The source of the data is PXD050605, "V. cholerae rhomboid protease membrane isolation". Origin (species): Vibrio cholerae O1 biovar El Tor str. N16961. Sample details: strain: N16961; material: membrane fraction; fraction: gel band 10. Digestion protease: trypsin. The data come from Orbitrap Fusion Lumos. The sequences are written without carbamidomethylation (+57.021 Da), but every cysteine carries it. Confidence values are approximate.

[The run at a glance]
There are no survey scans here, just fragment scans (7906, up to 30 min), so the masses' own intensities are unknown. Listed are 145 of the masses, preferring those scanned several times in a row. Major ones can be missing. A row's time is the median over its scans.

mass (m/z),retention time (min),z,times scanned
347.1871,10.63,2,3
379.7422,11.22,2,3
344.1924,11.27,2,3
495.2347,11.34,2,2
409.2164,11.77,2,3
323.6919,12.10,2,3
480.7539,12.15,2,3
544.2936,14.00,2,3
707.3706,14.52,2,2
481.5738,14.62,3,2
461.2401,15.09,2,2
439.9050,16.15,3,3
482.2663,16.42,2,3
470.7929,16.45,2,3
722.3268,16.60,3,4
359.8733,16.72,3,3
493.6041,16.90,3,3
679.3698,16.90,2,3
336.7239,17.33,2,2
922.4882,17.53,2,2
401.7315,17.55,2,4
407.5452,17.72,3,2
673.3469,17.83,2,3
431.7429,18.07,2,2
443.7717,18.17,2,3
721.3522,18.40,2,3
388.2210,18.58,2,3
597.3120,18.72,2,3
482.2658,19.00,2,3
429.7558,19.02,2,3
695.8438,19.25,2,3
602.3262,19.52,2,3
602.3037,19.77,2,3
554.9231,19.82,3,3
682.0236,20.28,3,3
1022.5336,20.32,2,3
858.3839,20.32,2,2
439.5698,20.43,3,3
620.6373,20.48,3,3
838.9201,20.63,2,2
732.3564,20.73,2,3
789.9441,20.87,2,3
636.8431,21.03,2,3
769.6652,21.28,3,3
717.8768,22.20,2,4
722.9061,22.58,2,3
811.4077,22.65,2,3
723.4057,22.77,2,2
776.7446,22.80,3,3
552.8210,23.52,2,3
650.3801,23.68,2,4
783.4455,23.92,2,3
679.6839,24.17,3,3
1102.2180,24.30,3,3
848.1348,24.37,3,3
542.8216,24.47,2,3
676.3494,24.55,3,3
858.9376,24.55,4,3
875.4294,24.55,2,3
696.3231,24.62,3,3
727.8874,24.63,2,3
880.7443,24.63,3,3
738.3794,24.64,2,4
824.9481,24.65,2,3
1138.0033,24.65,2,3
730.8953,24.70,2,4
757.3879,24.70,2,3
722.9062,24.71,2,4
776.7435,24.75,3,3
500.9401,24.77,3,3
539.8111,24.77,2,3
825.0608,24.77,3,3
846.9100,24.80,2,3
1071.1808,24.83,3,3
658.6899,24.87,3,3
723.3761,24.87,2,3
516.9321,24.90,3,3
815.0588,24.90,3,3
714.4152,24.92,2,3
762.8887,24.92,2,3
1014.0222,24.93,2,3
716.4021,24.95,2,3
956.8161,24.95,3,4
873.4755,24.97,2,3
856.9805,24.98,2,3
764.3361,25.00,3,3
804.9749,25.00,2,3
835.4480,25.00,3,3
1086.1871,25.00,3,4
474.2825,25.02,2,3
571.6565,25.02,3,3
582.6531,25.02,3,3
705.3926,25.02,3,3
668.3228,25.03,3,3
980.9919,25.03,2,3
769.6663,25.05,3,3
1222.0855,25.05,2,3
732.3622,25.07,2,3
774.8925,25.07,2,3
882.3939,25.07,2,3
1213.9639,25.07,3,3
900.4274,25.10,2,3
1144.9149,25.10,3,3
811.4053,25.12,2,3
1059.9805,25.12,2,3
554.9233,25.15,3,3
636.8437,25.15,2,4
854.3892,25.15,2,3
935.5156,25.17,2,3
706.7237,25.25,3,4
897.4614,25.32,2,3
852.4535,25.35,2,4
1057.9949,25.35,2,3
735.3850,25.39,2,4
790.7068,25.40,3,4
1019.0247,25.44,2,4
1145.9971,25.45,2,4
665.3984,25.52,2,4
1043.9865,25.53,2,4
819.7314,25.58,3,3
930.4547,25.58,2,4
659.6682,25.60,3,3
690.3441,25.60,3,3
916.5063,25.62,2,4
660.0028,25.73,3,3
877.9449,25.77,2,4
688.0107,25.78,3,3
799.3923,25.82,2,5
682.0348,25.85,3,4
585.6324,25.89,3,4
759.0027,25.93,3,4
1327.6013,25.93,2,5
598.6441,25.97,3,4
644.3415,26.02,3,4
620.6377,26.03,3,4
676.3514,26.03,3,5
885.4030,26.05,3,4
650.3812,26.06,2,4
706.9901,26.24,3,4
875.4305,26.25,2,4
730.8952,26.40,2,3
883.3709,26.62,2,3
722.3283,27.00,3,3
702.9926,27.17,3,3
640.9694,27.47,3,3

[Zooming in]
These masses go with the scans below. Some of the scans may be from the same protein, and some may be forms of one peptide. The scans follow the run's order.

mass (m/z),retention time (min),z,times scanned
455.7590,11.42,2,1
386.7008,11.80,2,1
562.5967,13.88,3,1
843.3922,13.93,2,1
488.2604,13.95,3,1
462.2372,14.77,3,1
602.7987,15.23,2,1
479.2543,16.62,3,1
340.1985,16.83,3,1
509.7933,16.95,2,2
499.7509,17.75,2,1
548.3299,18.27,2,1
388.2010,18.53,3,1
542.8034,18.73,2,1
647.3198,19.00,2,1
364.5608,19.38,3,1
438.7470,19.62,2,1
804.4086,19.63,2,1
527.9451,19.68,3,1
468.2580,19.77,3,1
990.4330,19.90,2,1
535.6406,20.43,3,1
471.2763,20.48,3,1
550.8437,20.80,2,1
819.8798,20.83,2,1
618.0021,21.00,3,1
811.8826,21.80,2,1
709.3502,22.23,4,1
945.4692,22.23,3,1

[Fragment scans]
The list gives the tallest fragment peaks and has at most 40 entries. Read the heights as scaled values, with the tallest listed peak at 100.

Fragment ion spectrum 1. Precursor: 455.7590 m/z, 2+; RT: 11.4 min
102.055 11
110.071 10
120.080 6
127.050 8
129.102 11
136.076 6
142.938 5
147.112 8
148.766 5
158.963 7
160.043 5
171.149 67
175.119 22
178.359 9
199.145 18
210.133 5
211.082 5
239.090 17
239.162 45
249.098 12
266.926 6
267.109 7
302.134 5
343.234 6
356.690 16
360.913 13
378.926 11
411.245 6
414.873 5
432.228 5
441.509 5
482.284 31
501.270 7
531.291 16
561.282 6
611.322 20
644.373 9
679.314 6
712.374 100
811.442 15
Peak identities:
102.055,imm(E)
110.071,imm(H)
171.149,a2
175.119,y1
199.145,b2
302.134,TEA internal
356.690,y6²⁺
411.245,y3
482.284,y4
611.322,y5
712.374,y6
811.442,y7
Proposed sequence: VVTEAVHR
ID confidence: 99%
Alternative assignments: none found
Source protein: 2,4-dienoyl-CoA reductase (VC_1993, Q9KQK5)

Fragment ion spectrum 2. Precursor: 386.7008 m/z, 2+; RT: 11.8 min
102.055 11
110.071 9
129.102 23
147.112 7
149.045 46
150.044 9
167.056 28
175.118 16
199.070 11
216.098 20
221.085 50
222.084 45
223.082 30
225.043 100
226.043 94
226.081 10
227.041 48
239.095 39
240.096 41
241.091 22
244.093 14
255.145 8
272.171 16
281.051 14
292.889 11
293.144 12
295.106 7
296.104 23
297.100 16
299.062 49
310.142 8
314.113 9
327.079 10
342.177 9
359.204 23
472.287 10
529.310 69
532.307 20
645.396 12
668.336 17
Peak identities:
102.055,imm(E)
175.118,y1
216.098,a2
226.081,b2-H2O
244.093,b2
255.145,y2-NH3
272.171,y2
342.177,y3-NH3
359.204,y3
472.287,y4
529.310,y5
Proposed sequence: NEGLSPR
ID confidence: 99%
Alternative assignments: none found
Source protein: Lysine--tRNA ligase (lysS, Q9KU60)

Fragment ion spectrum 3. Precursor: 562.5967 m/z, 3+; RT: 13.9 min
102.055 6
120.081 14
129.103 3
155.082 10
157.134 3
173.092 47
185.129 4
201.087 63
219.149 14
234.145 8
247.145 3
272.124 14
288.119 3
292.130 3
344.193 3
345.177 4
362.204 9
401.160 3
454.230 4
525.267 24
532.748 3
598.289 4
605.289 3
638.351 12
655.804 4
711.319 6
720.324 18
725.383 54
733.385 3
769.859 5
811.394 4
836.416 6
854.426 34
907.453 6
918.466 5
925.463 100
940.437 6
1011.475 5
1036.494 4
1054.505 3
Peak identities:
102.055,imm(E)
120.081,imm(F)
219.149,a2
247.145,b2
598.289,y10²⁺
605.289,y5
655.804,y11²⁺
711.319,y12-H2O²⁺
720.324,y12²⁺
733.385,y6
769.859,y13²⁺
918.466,y8
Proposed sequence: FVEDNYGQKEEATR
ID confidence: 99%
Alternative assignments: none found
Source protein: Acetate kinase 1 (ackA1, Q9KT07)

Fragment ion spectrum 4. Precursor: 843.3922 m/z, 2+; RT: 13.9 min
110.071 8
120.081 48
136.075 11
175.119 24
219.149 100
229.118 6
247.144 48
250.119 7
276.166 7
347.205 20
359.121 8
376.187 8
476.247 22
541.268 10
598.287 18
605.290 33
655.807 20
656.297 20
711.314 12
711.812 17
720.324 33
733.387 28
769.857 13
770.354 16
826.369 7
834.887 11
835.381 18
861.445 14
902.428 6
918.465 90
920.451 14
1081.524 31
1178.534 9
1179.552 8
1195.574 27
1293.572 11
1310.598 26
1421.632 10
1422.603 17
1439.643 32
The same neutral mass as scan 3, in a different charge state and at about the same time. The peaks in common include scan 3's b2, y5, y6, y8, y10²⁺, y11²⁺, y12²⁺ and y13²⁺.
Peak identities:
120.081,imm(F)
136.075,imm(Y)
175.119,y1
219.149,a2
229.118,VE internal
247.144,b2
276.166,y2
347.205,y3
359.121,EDN internal
376.187,b3
476.247,y4
541.268,y9²⁺
598.287,y10²⁺
605.290,y5
655.807,y11²⁺
711.314,y12-H2O²⁺
711.812,y12-NH3²⁺
720.324,y12²⁺
733.387,y6
769.857,y13²⁺
770.354,y13²⁺ isotope
834.887,parent-NH3²⁺
835.381,parent-NH3²⁺ isotope
861.445,y7
918.465,y8
1081.524,y9
1178.534,y10-NH3
1195.574,y10
1293.572,y11-NH3
1310.598,y11
1421.632,y12-H2O
1422.603,y12-NH3
1439.643,y12
Proposed sequence: FVEDNYGQKEEATR
ID confidence: 99%
Alternative assignments: none found
Source protein: Acetate kinase 1 (ackA1, Q9KT07)

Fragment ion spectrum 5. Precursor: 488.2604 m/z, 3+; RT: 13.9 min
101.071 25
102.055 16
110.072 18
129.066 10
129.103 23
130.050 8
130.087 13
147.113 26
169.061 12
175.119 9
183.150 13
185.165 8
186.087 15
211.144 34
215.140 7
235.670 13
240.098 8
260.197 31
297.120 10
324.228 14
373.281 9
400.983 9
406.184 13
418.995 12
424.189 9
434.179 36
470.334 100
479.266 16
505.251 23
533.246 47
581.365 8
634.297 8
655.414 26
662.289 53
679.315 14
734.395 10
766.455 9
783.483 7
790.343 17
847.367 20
Peak identities:
101.071,imm(Q)
102.055,a1
110.072,imm(H)
129.103,y1-H2O
130.087,y1-NH3
147.113,y1
169.061,b2-H2O
183.150,PL-CO internal
186.087,GQ internal
211.144,PL internal
235.670,y4²⁺
260.197,y2
297.120,b3-H2O
324.228,PLI internal
373.281,y3
424.189,b8-H2O²⁺
434.179,b4-H2O
470.334,y4
533.246,b5-H2O
581.365,y5-NH3
655.414,y6
662.289,b6-H2O
790.343,b7-H2O
847.367,b8-H2O
Proposed sequence: EGQHVEQGQPLIK
ID confidence: 99%
Alternative assignments: none found
Source protein: Multidrug resistance protein MdtA-like barrel-sandwich hybrid domain-containing protein (VC_1563, Q9KRS3)

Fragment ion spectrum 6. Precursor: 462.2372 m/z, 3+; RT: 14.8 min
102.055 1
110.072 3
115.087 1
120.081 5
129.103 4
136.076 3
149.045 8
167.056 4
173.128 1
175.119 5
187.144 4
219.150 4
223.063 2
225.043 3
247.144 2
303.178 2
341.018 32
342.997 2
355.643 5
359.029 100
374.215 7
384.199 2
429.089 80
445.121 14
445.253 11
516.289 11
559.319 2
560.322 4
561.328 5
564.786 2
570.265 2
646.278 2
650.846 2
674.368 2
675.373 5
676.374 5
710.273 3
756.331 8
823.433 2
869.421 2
Peak identities:
102.055,imm(E)
110.072,imm(H)
120.081,imm(F)
175.119,y1
219.150,a2
247.144,b2
303.178,y2
374.215,y3
384.199,b3
445.253,y4
516.289,y5
570.265,b5
756.331,b7
869.421,b8
Proposed sequence: FVHGEEGLAAAQR
ID confidence: 99%
Alternative assignments: none found
Source protein: Tyrosine--tRNA ligase 1 (tyrS1, Q9KUQ0)

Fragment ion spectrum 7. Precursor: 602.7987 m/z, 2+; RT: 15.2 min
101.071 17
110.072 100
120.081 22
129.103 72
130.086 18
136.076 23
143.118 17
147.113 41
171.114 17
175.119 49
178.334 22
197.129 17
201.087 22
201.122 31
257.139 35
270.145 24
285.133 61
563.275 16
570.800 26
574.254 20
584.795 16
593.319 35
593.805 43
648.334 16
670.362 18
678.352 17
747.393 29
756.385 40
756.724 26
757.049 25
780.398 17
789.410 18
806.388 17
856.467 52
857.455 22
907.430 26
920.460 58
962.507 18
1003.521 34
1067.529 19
Peak identities:
110.072,imm(H)
120.081,imm(F)
175.119,y1
257.139,a2
285.133,b2
570.800,parent-CH4SO²⁺
593.805,parent-H2O²⁺
670.362,y6-CH4SO
856.467,y8-CH4SO
920.460,y8
1067.529,y9
Proposed sequence: HFSVNAM[Oxidation]INR
ID confidence: 55%
Alternative assignments: something unlisted (confidence 45%)
Source protein: Tyrosine--tRNA ligase 1 (tyrS1, Q9KUQ0), if the peptide is right

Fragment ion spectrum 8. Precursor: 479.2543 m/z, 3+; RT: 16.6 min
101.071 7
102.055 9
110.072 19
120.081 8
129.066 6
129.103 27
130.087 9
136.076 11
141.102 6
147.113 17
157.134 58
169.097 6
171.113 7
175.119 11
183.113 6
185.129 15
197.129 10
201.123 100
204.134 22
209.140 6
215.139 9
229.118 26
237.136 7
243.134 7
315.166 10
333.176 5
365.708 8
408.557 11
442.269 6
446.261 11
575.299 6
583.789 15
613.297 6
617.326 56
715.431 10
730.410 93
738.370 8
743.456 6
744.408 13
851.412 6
Peak identities:
110.072,imm(H)
120.081,imm(F)
171.113,b2
175.119,y1
583.789,y10²⁺
851.412,y7
Proposed sequence: LGVPAFTHSDVHR
ID confidence: 90%
Alternative assignments: none found
Source protein: Twitching motility protein PilT (VC_0462, Q9KUQ3)

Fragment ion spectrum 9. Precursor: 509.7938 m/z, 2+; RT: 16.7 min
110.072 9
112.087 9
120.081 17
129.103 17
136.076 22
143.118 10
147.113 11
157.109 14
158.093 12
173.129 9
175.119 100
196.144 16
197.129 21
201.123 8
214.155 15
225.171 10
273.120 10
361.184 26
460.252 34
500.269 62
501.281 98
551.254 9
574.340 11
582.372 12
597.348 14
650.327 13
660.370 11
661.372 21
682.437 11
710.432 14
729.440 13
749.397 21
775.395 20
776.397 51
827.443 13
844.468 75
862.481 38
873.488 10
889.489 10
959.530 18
Peak identities:
112.087,imm(R-NH3)
120.081,imm(F)
157.109,y1-H2O
158.093,y1-NH3
175.119,y1
273.120,y2-NH3
501.281,parent-NH3²⁺
551.254,y5
582.372,b6
650.327,y6
729.440,b7
749.397,y7
827.443,b8-NH3
844.468,b8
862.481,y8
Proposed sequence: RLVVGGFDR
ID confidence: 99%
Alternative assignments: none found
Source protein: Lysine--tRNA ligase (lysS, Q9KU60)
Likely interfering peptide: QLDSIVGER [z=2] - y3 361.184, y4 460.252, y6 660.370, y7 775.395

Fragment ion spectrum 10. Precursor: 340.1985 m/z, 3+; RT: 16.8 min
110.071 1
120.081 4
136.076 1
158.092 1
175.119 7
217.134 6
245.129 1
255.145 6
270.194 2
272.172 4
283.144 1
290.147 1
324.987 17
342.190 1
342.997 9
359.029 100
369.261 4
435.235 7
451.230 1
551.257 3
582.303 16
Peak identities:
120.081,imm(F)
158.092,y1-NH3
175.119,y1
270.194,b2
290.147,y2
369.261,b3
551.257,y5
Proposed sequence: RLVVGGFDR
ID confidence: 90%
Alternative assignments: none found
Source protein: Lysine--tRNA ligase (lysS, Q9KU60)

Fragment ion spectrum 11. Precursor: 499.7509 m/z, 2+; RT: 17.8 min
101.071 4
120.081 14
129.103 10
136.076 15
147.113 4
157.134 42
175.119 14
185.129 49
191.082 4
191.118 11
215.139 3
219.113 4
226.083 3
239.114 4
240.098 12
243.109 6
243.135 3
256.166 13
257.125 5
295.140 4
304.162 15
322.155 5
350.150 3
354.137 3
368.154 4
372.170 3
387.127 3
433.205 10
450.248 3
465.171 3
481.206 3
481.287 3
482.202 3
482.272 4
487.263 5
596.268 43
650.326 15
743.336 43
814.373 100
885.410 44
Peak identities:
120.081,imm(F)
136.076,imm(Y)
157.134,a2
175.119,y1
185.129,b2
191.118,AF-CO internal
219.113,AF internal
256.166,b3
304.162,y2
372.170,y5²⁺
433.205,y3
596.268,y4
743.336,y5
814.373,y6
885.410,y7
Proposed sequence: LAAFYEER
ID confidence: 99%
Alternative assignments: none found
Source protein: 2,4-dienoyl-CoA reductase (VC_1993, Q9KQK5)

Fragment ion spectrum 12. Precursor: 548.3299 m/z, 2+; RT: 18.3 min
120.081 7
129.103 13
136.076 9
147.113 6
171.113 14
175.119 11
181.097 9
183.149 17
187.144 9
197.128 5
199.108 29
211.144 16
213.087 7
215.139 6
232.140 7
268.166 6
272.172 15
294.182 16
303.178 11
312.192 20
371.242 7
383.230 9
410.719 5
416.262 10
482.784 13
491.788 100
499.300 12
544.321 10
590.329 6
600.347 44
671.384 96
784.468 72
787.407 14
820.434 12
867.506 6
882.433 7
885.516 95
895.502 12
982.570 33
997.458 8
Peak identities:
171.113,PT-CO internal
175.119,y1
181.097,PT-H2O internal
183.149,a2
187.144,TI-CO internal
197.128,VP internal
199.108,PT internal
211.144,b2
215.139,TI internal
272.172,y2
294.182,b3-H2O
312.192,b3
371.242,y3
383.230,PTIA internal
482.784,y9-H2O²⁺
491.788,y9²⁺
499.300,y4
600.347,y5
671.384,y6
784.468,y7
867.506,y8-H2O
885.516,y8
982.570,y9
Proposed sequence: IPTIATQVPR
ID confidence: 99%
Alternative assignments: none found
Source protein: 2,4-dienoyl-CoA reductase (VC_1993, Q9KQK5)

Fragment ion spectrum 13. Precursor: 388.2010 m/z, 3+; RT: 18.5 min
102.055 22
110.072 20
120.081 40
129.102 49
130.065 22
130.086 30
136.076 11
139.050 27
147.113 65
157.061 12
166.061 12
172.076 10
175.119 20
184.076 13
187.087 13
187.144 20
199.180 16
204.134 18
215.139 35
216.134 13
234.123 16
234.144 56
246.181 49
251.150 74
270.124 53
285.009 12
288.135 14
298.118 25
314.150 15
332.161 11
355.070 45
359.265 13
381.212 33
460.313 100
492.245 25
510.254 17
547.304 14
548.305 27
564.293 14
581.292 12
Peak identities:
102.055,imm(E)
110.072,imm(H)
120.081,imm(F)
129.102,y1-H2O
130.086,y1-NH3
147.113,y1
216.134,y2-H2O
234.144,y2
251.150,b2
314.150,PFS-H2O internal
332.161,PFS internal
381.212,y3
492.245,y4-H2O
510.254,y4
564.293,b5-H2O
581.292,y5
Proposed sequence: LHPFSAEFSK
ID confidence: 99%
Alternative assignments: none found
Source protein: 2,4-dienoyl-CoA reductase (VC_1993, Q9KQK5)

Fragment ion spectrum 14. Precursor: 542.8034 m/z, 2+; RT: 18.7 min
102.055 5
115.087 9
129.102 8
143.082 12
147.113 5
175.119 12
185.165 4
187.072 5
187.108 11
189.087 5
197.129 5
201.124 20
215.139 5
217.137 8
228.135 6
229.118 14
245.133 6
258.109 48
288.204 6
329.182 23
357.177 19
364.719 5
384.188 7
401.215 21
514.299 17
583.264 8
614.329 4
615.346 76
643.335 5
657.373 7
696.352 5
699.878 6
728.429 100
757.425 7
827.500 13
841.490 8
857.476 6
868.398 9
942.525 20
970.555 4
Peak identities:
102.055,imm(E)
115.087,a2
143.082,b2
175.119,y1
187.072,AD internal
197.129,IT-H2O internal
215.139,IT internal
258.109,b3
329.182,a4
357.177,b4
364.719,y6²⁺
384.188,y3-NH3
401.215,y3
514.299,y4
615.346,y5
728.429,y6
827.500,y7
942.525,y8
Proposed sequence: AADVITLPER
ID confidence: 50%
Alternative assignments: AADVLTLPER (confidence 50%)
Source protein: Multidrug resistance protein MdtA-like barrel-sandwich hybrid domain-containing protein (VC_1563, Q9KRS3)

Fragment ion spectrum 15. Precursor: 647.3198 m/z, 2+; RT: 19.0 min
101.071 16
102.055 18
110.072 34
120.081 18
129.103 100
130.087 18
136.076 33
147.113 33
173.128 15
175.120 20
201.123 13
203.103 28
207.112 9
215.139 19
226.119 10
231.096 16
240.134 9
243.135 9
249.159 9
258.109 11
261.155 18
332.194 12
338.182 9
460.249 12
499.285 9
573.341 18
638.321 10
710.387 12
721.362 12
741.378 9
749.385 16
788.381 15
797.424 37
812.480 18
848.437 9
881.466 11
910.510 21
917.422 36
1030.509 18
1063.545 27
Peak identities:
102.055,imm(E)
129.103,y1-H2O
130.087,y1-NH3
147.113,y1
203.103,a2
231.096,b2
460.249,y8²⁺
638.321,parent-H2O²⁺
749.385,y6
1063.545,y10
Proposed sequence: TESGAVWLESSK
ID confidence: 90%
Alternative assignments: none found
Source protein: Tyrosine--tRNA ligase 1 (tyrS1, Q9KUQ0)
Likely interfering peptide: KQELSSDEILSHIQANK [z=3] - y2 261.155, y3 332.194, b4 499.285, y5 573.341, b7 788.381, y7 797.424, y8 910.510, b8 917.422, b9 1030.509

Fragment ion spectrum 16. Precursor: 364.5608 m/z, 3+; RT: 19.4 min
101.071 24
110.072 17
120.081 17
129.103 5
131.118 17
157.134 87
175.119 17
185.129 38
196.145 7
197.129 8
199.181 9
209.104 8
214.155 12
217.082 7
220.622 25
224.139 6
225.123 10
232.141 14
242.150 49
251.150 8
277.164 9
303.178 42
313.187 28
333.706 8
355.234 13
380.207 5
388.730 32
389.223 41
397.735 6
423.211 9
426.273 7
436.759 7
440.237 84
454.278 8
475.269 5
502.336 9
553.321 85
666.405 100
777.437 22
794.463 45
Peak identities:
101.071,imm(Q)
110.072,imm(H)
157.134,a2
175.119,y1
185.129,b2
209.104,HA internal
214.155,LQ-CO internal
220.622,y4²⁺
232.141,y2
242.150,LQ internal
251.150,LH internal
277.164,y5²⁺
303.178,y3
313.187,ALQ internal
333.706,y6²⁺
355.234,LQL internal
389.223,y7-NH3²⁺
397.735,y7²⁺
423.211,y4-NH3
426.273,b4
440.237,y4
454.278,y8²⁺
553.321,y5
666.405,y6
777.437,y7-NH3
794.463,y7
Proposed sequence: IALQLLHAGR
ID confidence: 99%
Alternative assignments: none found
Source protein: 2,4-dienoyl-CoA reductase (VC_1993, Q9KQK5)

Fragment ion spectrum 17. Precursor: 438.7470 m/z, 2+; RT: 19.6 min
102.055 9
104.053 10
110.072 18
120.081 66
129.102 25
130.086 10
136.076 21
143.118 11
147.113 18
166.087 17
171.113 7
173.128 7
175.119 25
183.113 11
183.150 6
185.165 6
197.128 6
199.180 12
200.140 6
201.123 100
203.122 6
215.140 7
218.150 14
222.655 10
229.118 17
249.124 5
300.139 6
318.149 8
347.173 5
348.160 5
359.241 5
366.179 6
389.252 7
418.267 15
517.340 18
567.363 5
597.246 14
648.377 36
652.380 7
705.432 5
Peak identities:
104.053,imm(M)
129.102,y1-H2O
130.086,y1-NH3
147.113,y1
200.140,y2-H2O
201.123,a2
218.150,y2
229.118,b2
300.139,MVS-H2O internal
318.149,MVS internal
418.267,y4
517.340,y5
648.377,y6
Proposed sequence: DLMVSIAK
ID confidence: 99%
Alternative assignments: none found
Source protein: Lysine--tRNA ligase (lysS, Q9KU60)

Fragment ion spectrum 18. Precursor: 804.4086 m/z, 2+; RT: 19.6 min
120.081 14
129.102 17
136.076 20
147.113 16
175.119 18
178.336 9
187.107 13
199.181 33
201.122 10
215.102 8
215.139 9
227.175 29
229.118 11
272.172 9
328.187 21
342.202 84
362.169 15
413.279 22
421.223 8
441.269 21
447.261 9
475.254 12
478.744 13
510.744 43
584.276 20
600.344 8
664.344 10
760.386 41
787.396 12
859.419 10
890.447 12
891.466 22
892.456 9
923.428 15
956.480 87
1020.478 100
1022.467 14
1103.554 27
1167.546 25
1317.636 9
Peak identities:
120.081,imm(F)
175.119,y1
187.107,DV-CO internal
199.181,a2
201.122,ID-CO internal
215.102,DV internal
227.175,b2
229.118,ID internal
328.187,IDV internal
342.202,b3
362.169,DVF internal
413.279,a4
421.223,y3
441.269,b4
475.254,IDVF internal
478.744,y9-CH4SO²⁺
510.744,y9²⁺
584.276,y10²⁺
600.344,y5-CH4SO
664.344,y5
923.428,y8
956.480,y9-CH4SO
1020.478,y9
1103.554,y10-CH4SO
1167.546,y10
1317.636,y12-CH4SO
Proposed sequence: IIDVFPGSDKDM[Oxidation]VR
ID confidence: 99%
Alternative assignments: none found
Source protein: Twitching motility protein PilT (VC_0462, Q9KUQ3)

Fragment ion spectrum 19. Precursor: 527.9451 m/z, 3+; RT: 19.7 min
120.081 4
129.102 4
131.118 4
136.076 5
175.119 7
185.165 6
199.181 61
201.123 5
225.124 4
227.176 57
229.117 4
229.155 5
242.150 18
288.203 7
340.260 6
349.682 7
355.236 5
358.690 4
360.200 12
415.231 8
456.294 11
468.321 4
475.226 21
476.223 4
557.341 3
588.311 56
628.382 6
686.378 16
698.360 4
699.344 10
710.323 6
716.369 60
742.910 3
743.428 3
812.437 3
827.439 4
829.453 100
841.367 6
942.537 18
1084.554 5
Peak identities:
175.119,y1
288.203,y2
456.294,y4
557.341,y5
628.382,y6
710.323,b6
841.367,b7
Proposed sequence: VACHEIMLATPAIR
ID confidence: 90%
Alternative assignments: none found
Source protein: Twitching motility protein PilT (VC_0462, Q9KUQ3)

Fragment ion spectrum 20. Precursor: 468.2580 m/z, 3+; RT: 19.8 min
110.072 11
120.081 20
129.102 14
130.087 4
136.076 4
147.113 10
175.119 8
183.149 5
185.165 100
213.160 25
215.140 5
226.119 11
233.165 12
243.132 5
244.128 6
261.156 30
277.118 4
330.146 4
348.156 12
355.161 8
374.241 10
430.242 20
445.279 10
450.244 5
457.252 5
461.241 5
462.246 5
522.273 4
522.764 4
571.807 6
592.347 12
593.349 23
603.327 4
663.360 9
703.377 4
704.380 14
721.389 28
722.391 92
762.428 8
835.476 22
Peak identities:
110.072,imm(H)
120.081,imm(F)
175.119,y1
226.119,VSG-H2O internal
233.165,a2
244.128,VSG internal
261.156,b2
450.244,y8²⁺
522.273,y10²⁺
571.807,y11²⁺
663.360,y6
722.391,b7-H2O
762.428,y7
Proposed sequence: FIVSGHVQGVGFR
ID confidence: 99%
Alternative assignments: none found
Source protein: Acylphosphatase (acyP, Q9KSA4)
Likely interfering peptide: VIEFALNK [z=2] - y1 147.113, b2 213.160, y3 374.241, y4 445.279, y5 592.347, y6 721.389

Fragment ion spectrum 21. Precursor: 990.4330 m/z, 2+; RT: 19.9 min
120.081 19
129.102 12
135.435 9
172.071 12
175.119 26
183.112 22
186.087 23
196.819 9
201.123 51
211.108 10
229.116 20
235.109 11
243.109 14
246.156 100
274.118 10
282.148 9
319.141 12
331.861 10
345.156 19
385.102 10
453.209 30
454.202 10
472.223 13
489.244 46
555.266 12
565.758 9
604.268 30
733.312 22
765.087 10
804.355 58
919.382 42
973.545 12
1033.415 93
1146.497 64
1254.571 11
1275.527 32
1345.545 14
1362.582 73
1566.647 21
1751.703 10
Peak identities:
120.081,imm(F)
172.071,NG internal
175.119,y1
186.087,AN internal
201.123,a2
211.108,b2-H2O
229.116,b2
235.109,FS internal
243.109,ANG internal
246.156,y2
282.148,b3-H2O
319.141,NGF internal
453.209,b5-H2O
454.202,b5-NH3
472.223,y4-NH3
489.244,y4
604.268,y5
733.312,y6
804.355,y7
919.382,y8
1033.415,y9
1146.497,y10
1275.527,y11
1345.545,y12-NH3
1362.582,y12
1566.647,y14
Proposed sequence: EVANGFSELNDAEDQDAR
ID confidence: 99%
Alternative assignments: none found
Source protein: Lysine--tRNA ligase (lysS, Q9KU60)

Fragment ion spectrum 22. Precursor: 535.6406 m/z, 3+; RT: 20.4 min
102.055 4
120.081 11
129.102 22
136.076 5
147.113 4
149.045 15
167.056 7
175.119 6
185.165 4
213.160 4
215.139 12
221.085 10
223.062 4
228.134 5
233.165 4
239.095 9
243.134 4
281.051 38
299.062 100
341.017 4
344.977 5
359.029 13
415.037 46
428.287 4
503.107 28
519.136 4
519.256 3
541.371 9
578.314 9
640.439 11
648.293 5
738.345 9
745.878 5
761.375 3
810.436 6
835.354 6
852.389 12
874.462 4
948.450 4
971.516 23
Peak identities:
129.102,y1-H2O
147.113,y1
428.287,b4
541.371,b5
578.314,y6
640.439,b6
738.345,y7
835.354,y8-NH3
852.389,y8
948.450,y9-NH3
Proposed sequence: SKLVLVLNCGSSSLK
ID confidence: 90%
Alternative assignments: none found
Source protein: Acetate kinase 1 (ackA1, Q9KT07)

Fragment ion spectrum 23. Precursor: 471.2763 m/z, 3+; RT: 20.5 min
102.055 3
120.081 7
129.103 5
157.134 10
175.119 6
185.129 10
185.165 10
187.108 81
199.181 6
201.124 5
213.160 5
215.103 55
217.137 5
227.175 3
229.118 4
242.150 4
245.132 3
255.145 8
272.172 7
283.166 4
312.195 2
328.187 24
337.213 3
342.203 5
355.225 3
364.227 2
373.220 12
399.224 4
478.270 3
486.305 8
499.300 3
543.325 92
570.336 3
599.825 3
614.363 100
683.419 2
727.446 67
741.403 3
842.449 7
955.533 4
Peak identities:
175.119,y1
185.165,a2
213.160,b2
255.145,y4-NH3²⁺
478.270,y8²⁺
741.403,y6
842.449,y7
955.533,y8
Proposed sequence: LVMLLTNTHTIR
ID confidence: 90%
Alternative assignments: none found
Source protein: Lysine--tRNA ligase (lysS, Q9KU60)

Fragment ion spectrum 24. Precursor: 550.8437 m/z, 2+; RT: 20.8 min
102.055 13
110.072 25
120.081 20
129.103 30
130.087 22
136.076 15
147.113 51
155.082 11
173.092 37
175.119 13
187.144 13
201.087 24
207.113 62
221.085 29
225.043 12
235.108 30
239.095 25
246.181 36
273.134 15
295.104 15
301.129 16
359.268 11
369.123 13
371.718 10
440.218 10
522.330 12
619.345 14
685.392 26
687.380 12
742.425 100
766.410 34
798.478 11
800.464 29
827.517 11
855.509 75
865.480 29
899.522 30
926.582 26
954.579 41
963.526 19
Peak identities:
102.055,imm(E)
120.081,imm(F)
129.103,y1-H2O
130.087,y1-NH3
147.113,y1
246.181,y2
359.268,y3
371.718,b6²⁺
742.425,b6
827.517,a7
855.509,b7
926.582,a8
954.579,b8
Proposed sequence: IRFPVEIVK
ID confidence: 90%
Alternative assignments: none found
Source protein: 2,4-dienoyl-CoA reductase (VC_1993, Q9KQK5)
Likely interfering peptide: AETLYYIVK [z=2] - b2 201.087, y4 522.330, y5 685.392, y6 798.478, y7 899.522

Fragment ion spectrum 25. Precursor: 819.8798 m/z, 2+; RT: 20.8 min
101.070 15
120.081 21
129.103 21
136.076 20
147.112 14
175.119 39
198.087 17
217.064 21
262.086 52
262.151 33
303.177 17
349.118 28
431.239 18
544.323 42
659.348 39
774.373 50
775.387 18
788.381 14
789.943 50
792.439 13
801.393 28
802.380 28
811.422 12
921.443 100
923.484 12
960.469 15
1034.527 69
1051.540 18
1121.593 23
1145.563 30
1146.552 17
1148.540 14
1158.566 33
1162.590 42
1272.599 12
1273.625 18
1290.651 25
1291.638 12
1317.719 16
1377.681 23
Peak identities:
101.070,imm(Q)
120.081,imm(F)
175.119,y1
198.087,b2-CH4SO
262.086,b2
303.177,y2
349.118,b3
431.239,y3
544.323,y4
659.348,y5
774.373,y6
801.393,b7-CH4SO
921.443,y7
1034.527,y8
1145.563,y9-NH3
1162.590,y9
1273.625,y10-NH3
1290.651,y10
1377.681,y11
Proposed sequence: M[Oxidation]NSQQLFDDLQQR
ID confidence: 99%
Alternative assignments: none found
Source protein: Tyrosine--tRNA ligase 1 (tyrS1, Q9KUQ0)

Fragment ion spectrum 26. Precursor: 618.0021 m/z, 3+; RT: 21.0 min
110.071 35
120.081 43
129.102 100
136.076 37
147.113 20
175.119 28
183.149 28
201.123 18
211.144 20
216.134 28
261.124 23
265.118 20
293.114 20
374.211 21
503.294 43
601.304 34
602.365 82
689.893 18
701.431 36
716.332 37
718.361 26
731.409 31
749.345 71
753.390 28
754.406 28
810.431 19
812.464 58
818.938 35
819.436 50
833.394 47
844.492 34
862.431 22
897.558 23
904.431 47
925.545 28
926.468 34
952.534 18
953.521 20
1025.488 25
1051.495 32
Peak identities:
110.071,imm(H)
175.119,y1
216.134,b2
503.294,y5
602.365,y6
689.893,y13²⁺
701.431,y7
754.406,y14²⁺
810.431,y15-NH3²⁺
818.938,y15²⁺
819.436,y15²⁺ isotope
952.534,y9
Proposed sequence: SKEELEALNHVVSIAGR
ID confidence: 99%
Alternative assignments: none found
Source protein: Lysine--tRNA ligase (lysS, Q9KU60)

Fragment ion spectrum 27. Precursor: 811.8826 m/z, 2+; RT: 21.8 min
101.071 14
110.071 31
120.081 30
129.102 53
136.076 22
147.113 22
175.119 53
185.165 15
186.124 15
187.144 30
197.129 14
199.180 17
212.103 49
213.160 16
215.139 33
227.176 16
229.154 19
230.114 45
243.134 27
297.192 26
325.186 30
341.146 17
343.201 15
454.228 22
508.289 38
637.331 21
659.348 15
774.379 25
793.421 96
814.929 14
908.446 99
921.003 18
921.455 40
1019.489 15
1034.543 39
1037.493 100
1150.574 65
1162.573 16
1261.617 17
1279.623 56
Against scan 25, this peptide measures about 15.99 Da lighter. Shared peaks include that scan's y1, y5, y6, y7, y8 and y9.
Peak identities:
101.071,imm(Q)
120.081,imm(F)
175.119,y1
659.348,y5
774.379,y6
921.455,y7
1034.543,y8
1162.573,y9
Proposed sequence: MNSQQLFDDLQQR
ID confidence: 99%
Alternative assignments: none found
Source protein: Tyrosine--tRNA ligase 1 (tyrS1, Q9KUQ0)
Likely interfering peptide: GATIELEDGVEGYIR [z=2] - b3 230.114, b4 343.201, y4 508.289, y5 637.331, y7 793.421, y8 908.446, y9 1037.493, y10 1150.574, y11 1279.623

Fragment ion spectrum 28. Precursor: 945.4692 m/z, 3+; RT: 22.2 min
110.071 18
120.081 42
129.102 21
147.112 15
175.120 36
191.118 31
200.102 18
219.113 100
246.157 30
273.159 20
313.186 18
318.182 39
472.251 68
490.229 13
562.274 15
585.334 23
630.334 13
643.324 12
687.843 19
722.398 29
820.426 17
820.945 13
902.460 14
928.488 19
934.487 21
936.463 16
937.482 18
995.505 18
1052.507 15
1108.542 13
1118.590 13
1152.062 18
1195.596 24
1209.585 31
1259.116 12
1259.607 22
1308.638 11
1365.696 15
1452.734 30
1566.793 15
Peak identities:
110.071,imm(H)
120.081,imm(F)
175.120,y1
191.118,a2
200.102,AQ internal
219.113,b2
246.157,y2
318.182,b3
472.251,y4
585.334,y5
722.398,y6
995.505,y8
1052.507,y19²⁺
1152.062,y21²⁺
1195.596,y10
1209.585,y22²⁺
1259.116,y23²⁺
1259.607,y23²⁺ isotope
1308.638,y24²⁺
1365.696,y12
1452.734,y13
Proposed sequence: FAVVDAQSGEQHLSGLAECLHLPEAR
ID confidence: 99%
Alternative assignments: none found
Source protein: Acetate kinase 1 (ackA1, Q9KT07)

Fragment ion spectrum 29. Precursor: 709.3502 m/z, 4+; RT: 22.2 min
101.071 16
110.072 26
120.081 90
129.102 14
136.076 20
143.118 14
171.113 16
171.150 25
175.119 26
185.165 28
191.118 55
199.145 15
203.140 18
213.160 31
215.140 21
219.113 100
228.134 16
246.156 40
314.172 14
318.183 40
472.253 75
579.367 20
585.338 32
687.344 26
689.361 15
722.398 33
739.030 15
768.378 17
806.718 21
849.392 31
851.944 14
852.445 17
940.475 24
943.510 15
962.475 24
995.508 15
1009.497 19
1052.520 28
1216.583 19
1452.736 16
Same neutral mass as scan 28, in a different charge state and at about the same time. Shared peaks include that scan's y1, y2, y4, y5, y6, y8, y13 and y19²⁺.
Peak identities:
101.071,imm(Q)
110.072,imm(H)
120.081,imm(F)
143.118,AV-CO internal
171.113,AV internal
171.150,VV-CO internal
175.119,y1
191.118,a2
199.145,VV internal
219.113,b2
246.156,y2
314.172,VVD internal
318.183,b3
472.253,y4
585.338,y5
722.398,y6
768.378,y21³⁺
806.718,y22³⁺
851.944,y15²⁺
852.445,y15²⁺ isotope
995.508,y8
1052.520,y19²⁺
1452.736,y13
Proposed sequence: FAVVDAQSGEQHLSGLAECLHLPEAR
ID confidence: 99%
Alternative assignments: none found
Source protein: Acetate kinase 1 (ackA1, Q9KT07)

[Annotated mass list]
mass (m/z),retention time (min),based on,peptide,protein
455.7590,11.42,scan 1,VVTEAVHR,"2,4-dienoyl-CoA reductase (Q9KQK5)"
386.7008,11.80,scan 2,NEGLSPR,lysS
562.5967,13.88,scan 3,FVEDNYGQKEEATR,ackA1
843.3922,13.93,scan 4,FVEDNYGQKEEATR,ackA1
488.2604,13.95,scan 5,EGQHVEQGQPLIK,Multidrug resistance protein MdtA-like barrel-sandwich hybrid domain-containing protein (Q9KRS3)
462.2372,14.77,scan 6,FVHGEEGLAAAQR,tyrS1
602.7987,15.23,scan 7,HFSVNAM[Oxidation]INR (uncertain),"tyrS1, if the peptide is right"
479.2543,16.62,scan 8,LGVPAFTHSDVHR,Twitching motility protein PilT (Q9KUQ3)
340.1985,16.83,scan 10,RLVVGGFDR,lysS
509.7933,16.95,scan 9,RLVVGGFDR,lysS
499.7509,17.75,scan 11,LAAFYEER,"2,4-dienoyl-CoA reductase (Q9KQK5)"
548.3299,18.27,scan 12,IPTIATQVPR,"2,4-dienoyl-CoA reductase (Q9KQK5)"
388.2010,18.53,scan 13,LHPFSAEFSK,"2,4-dienoyl-CoA reductase (Q9KQK5)"
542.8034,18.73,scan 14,AADVITLPER (I or L uncertain),Multidrug resistance protein MdtA-like barrel-sandwich hybrid domain-containing protein (Q9KRS3)
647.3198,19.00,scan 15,TESGAVWLESSK,tyrS1
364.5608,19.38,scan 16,IALQLLHAGR,"2,4-dienoyl-CoA reductase (Q9KQK5)"
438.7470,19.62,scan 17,DLMVSIAK,lysS
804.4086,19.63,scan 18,IIDVFPGSDKDM[Oxidation]VR,Twitching motility protein PilT (Q9KUQ3)
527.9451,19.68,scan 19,VACHEIMLATPAIR,Twitching motility protein PilT (Q9KUQ3)
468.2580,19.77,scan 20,FIVSGHVQGVGFR,acyP
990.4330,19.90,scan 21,EVANGFSELNDAEDQDAR,lysS
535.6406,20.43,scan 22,SKLVLVLNCGSSSLK,ackA1
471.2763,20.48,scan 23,LVMLLTNTHTIR,lysS
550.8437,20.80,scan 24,IRFPVEIVK,"2,4-dienoyl-CoA reductase (Q9KQK5)"
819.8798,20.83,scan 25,M[Oxidation]NSQQLFDDLQQR,tyrS1
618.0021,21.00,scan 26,SKEELEALNHVVSIAGR,lysS
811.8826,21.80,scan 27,MNSQQLFDDLQQR,tyrS1
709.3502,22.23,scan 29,FAVVDAQSGEQHLSGLAECLHLPEAR,ackA1
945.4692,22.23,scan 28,FAVVDAQSGEQHLSGLAECLHLPEAR,ackA1

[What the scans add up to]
- Scans 1, 11, 12, 13, 16 and 24: 6 peptides of 2,4-dienoyl-CoA reductase (VC_1993, Q9KQK5). These scans cover residues 39-46, 67-76, 85-92, 97-106, 191-199 and 256-265 of its 666 residues.
- Scans 2, 9, 10, 17, 21, 23 and 26: 6 peptides of Lysine--tRNA ligase (lysS, Q9KU60). These scans cover residues 62-78, 245-253, 263-269, 354-361, 427-444 and 487-498 of its 510 residues.
- Scans 3, 4, 22, 28 and 29: 3 peptides of Acetate kinase 1 (ackA1, Q9KT07). These scans cover residues 2-42 and 284-297 of its 398 residues.
- Scans 5 and 14: 2 peptides of Multidrug resistance protein MdtA-like barrel-sandwich hybrid domain-containing protein (VC_1563, Q9KRS3). These scans cover residues 85-97 and 318-327 of its 338 residues.
- Scans 6, 15, 25 and 27: 3 peptides of Tyrosine--tRNA ligase 1 (tyrS1, Q9KUQ0). These scans cover residues 1-13, 239-250 and 310-322 of its 426 residues. Scan 7 may belong here too.
- Scans 8, 18 and 19: 3 peptides of Twitching motility protein PilT (VC_0462, Q9KUQ3). These scans cover residues 37-49, 240-253 and 277-290 of its 345 residues.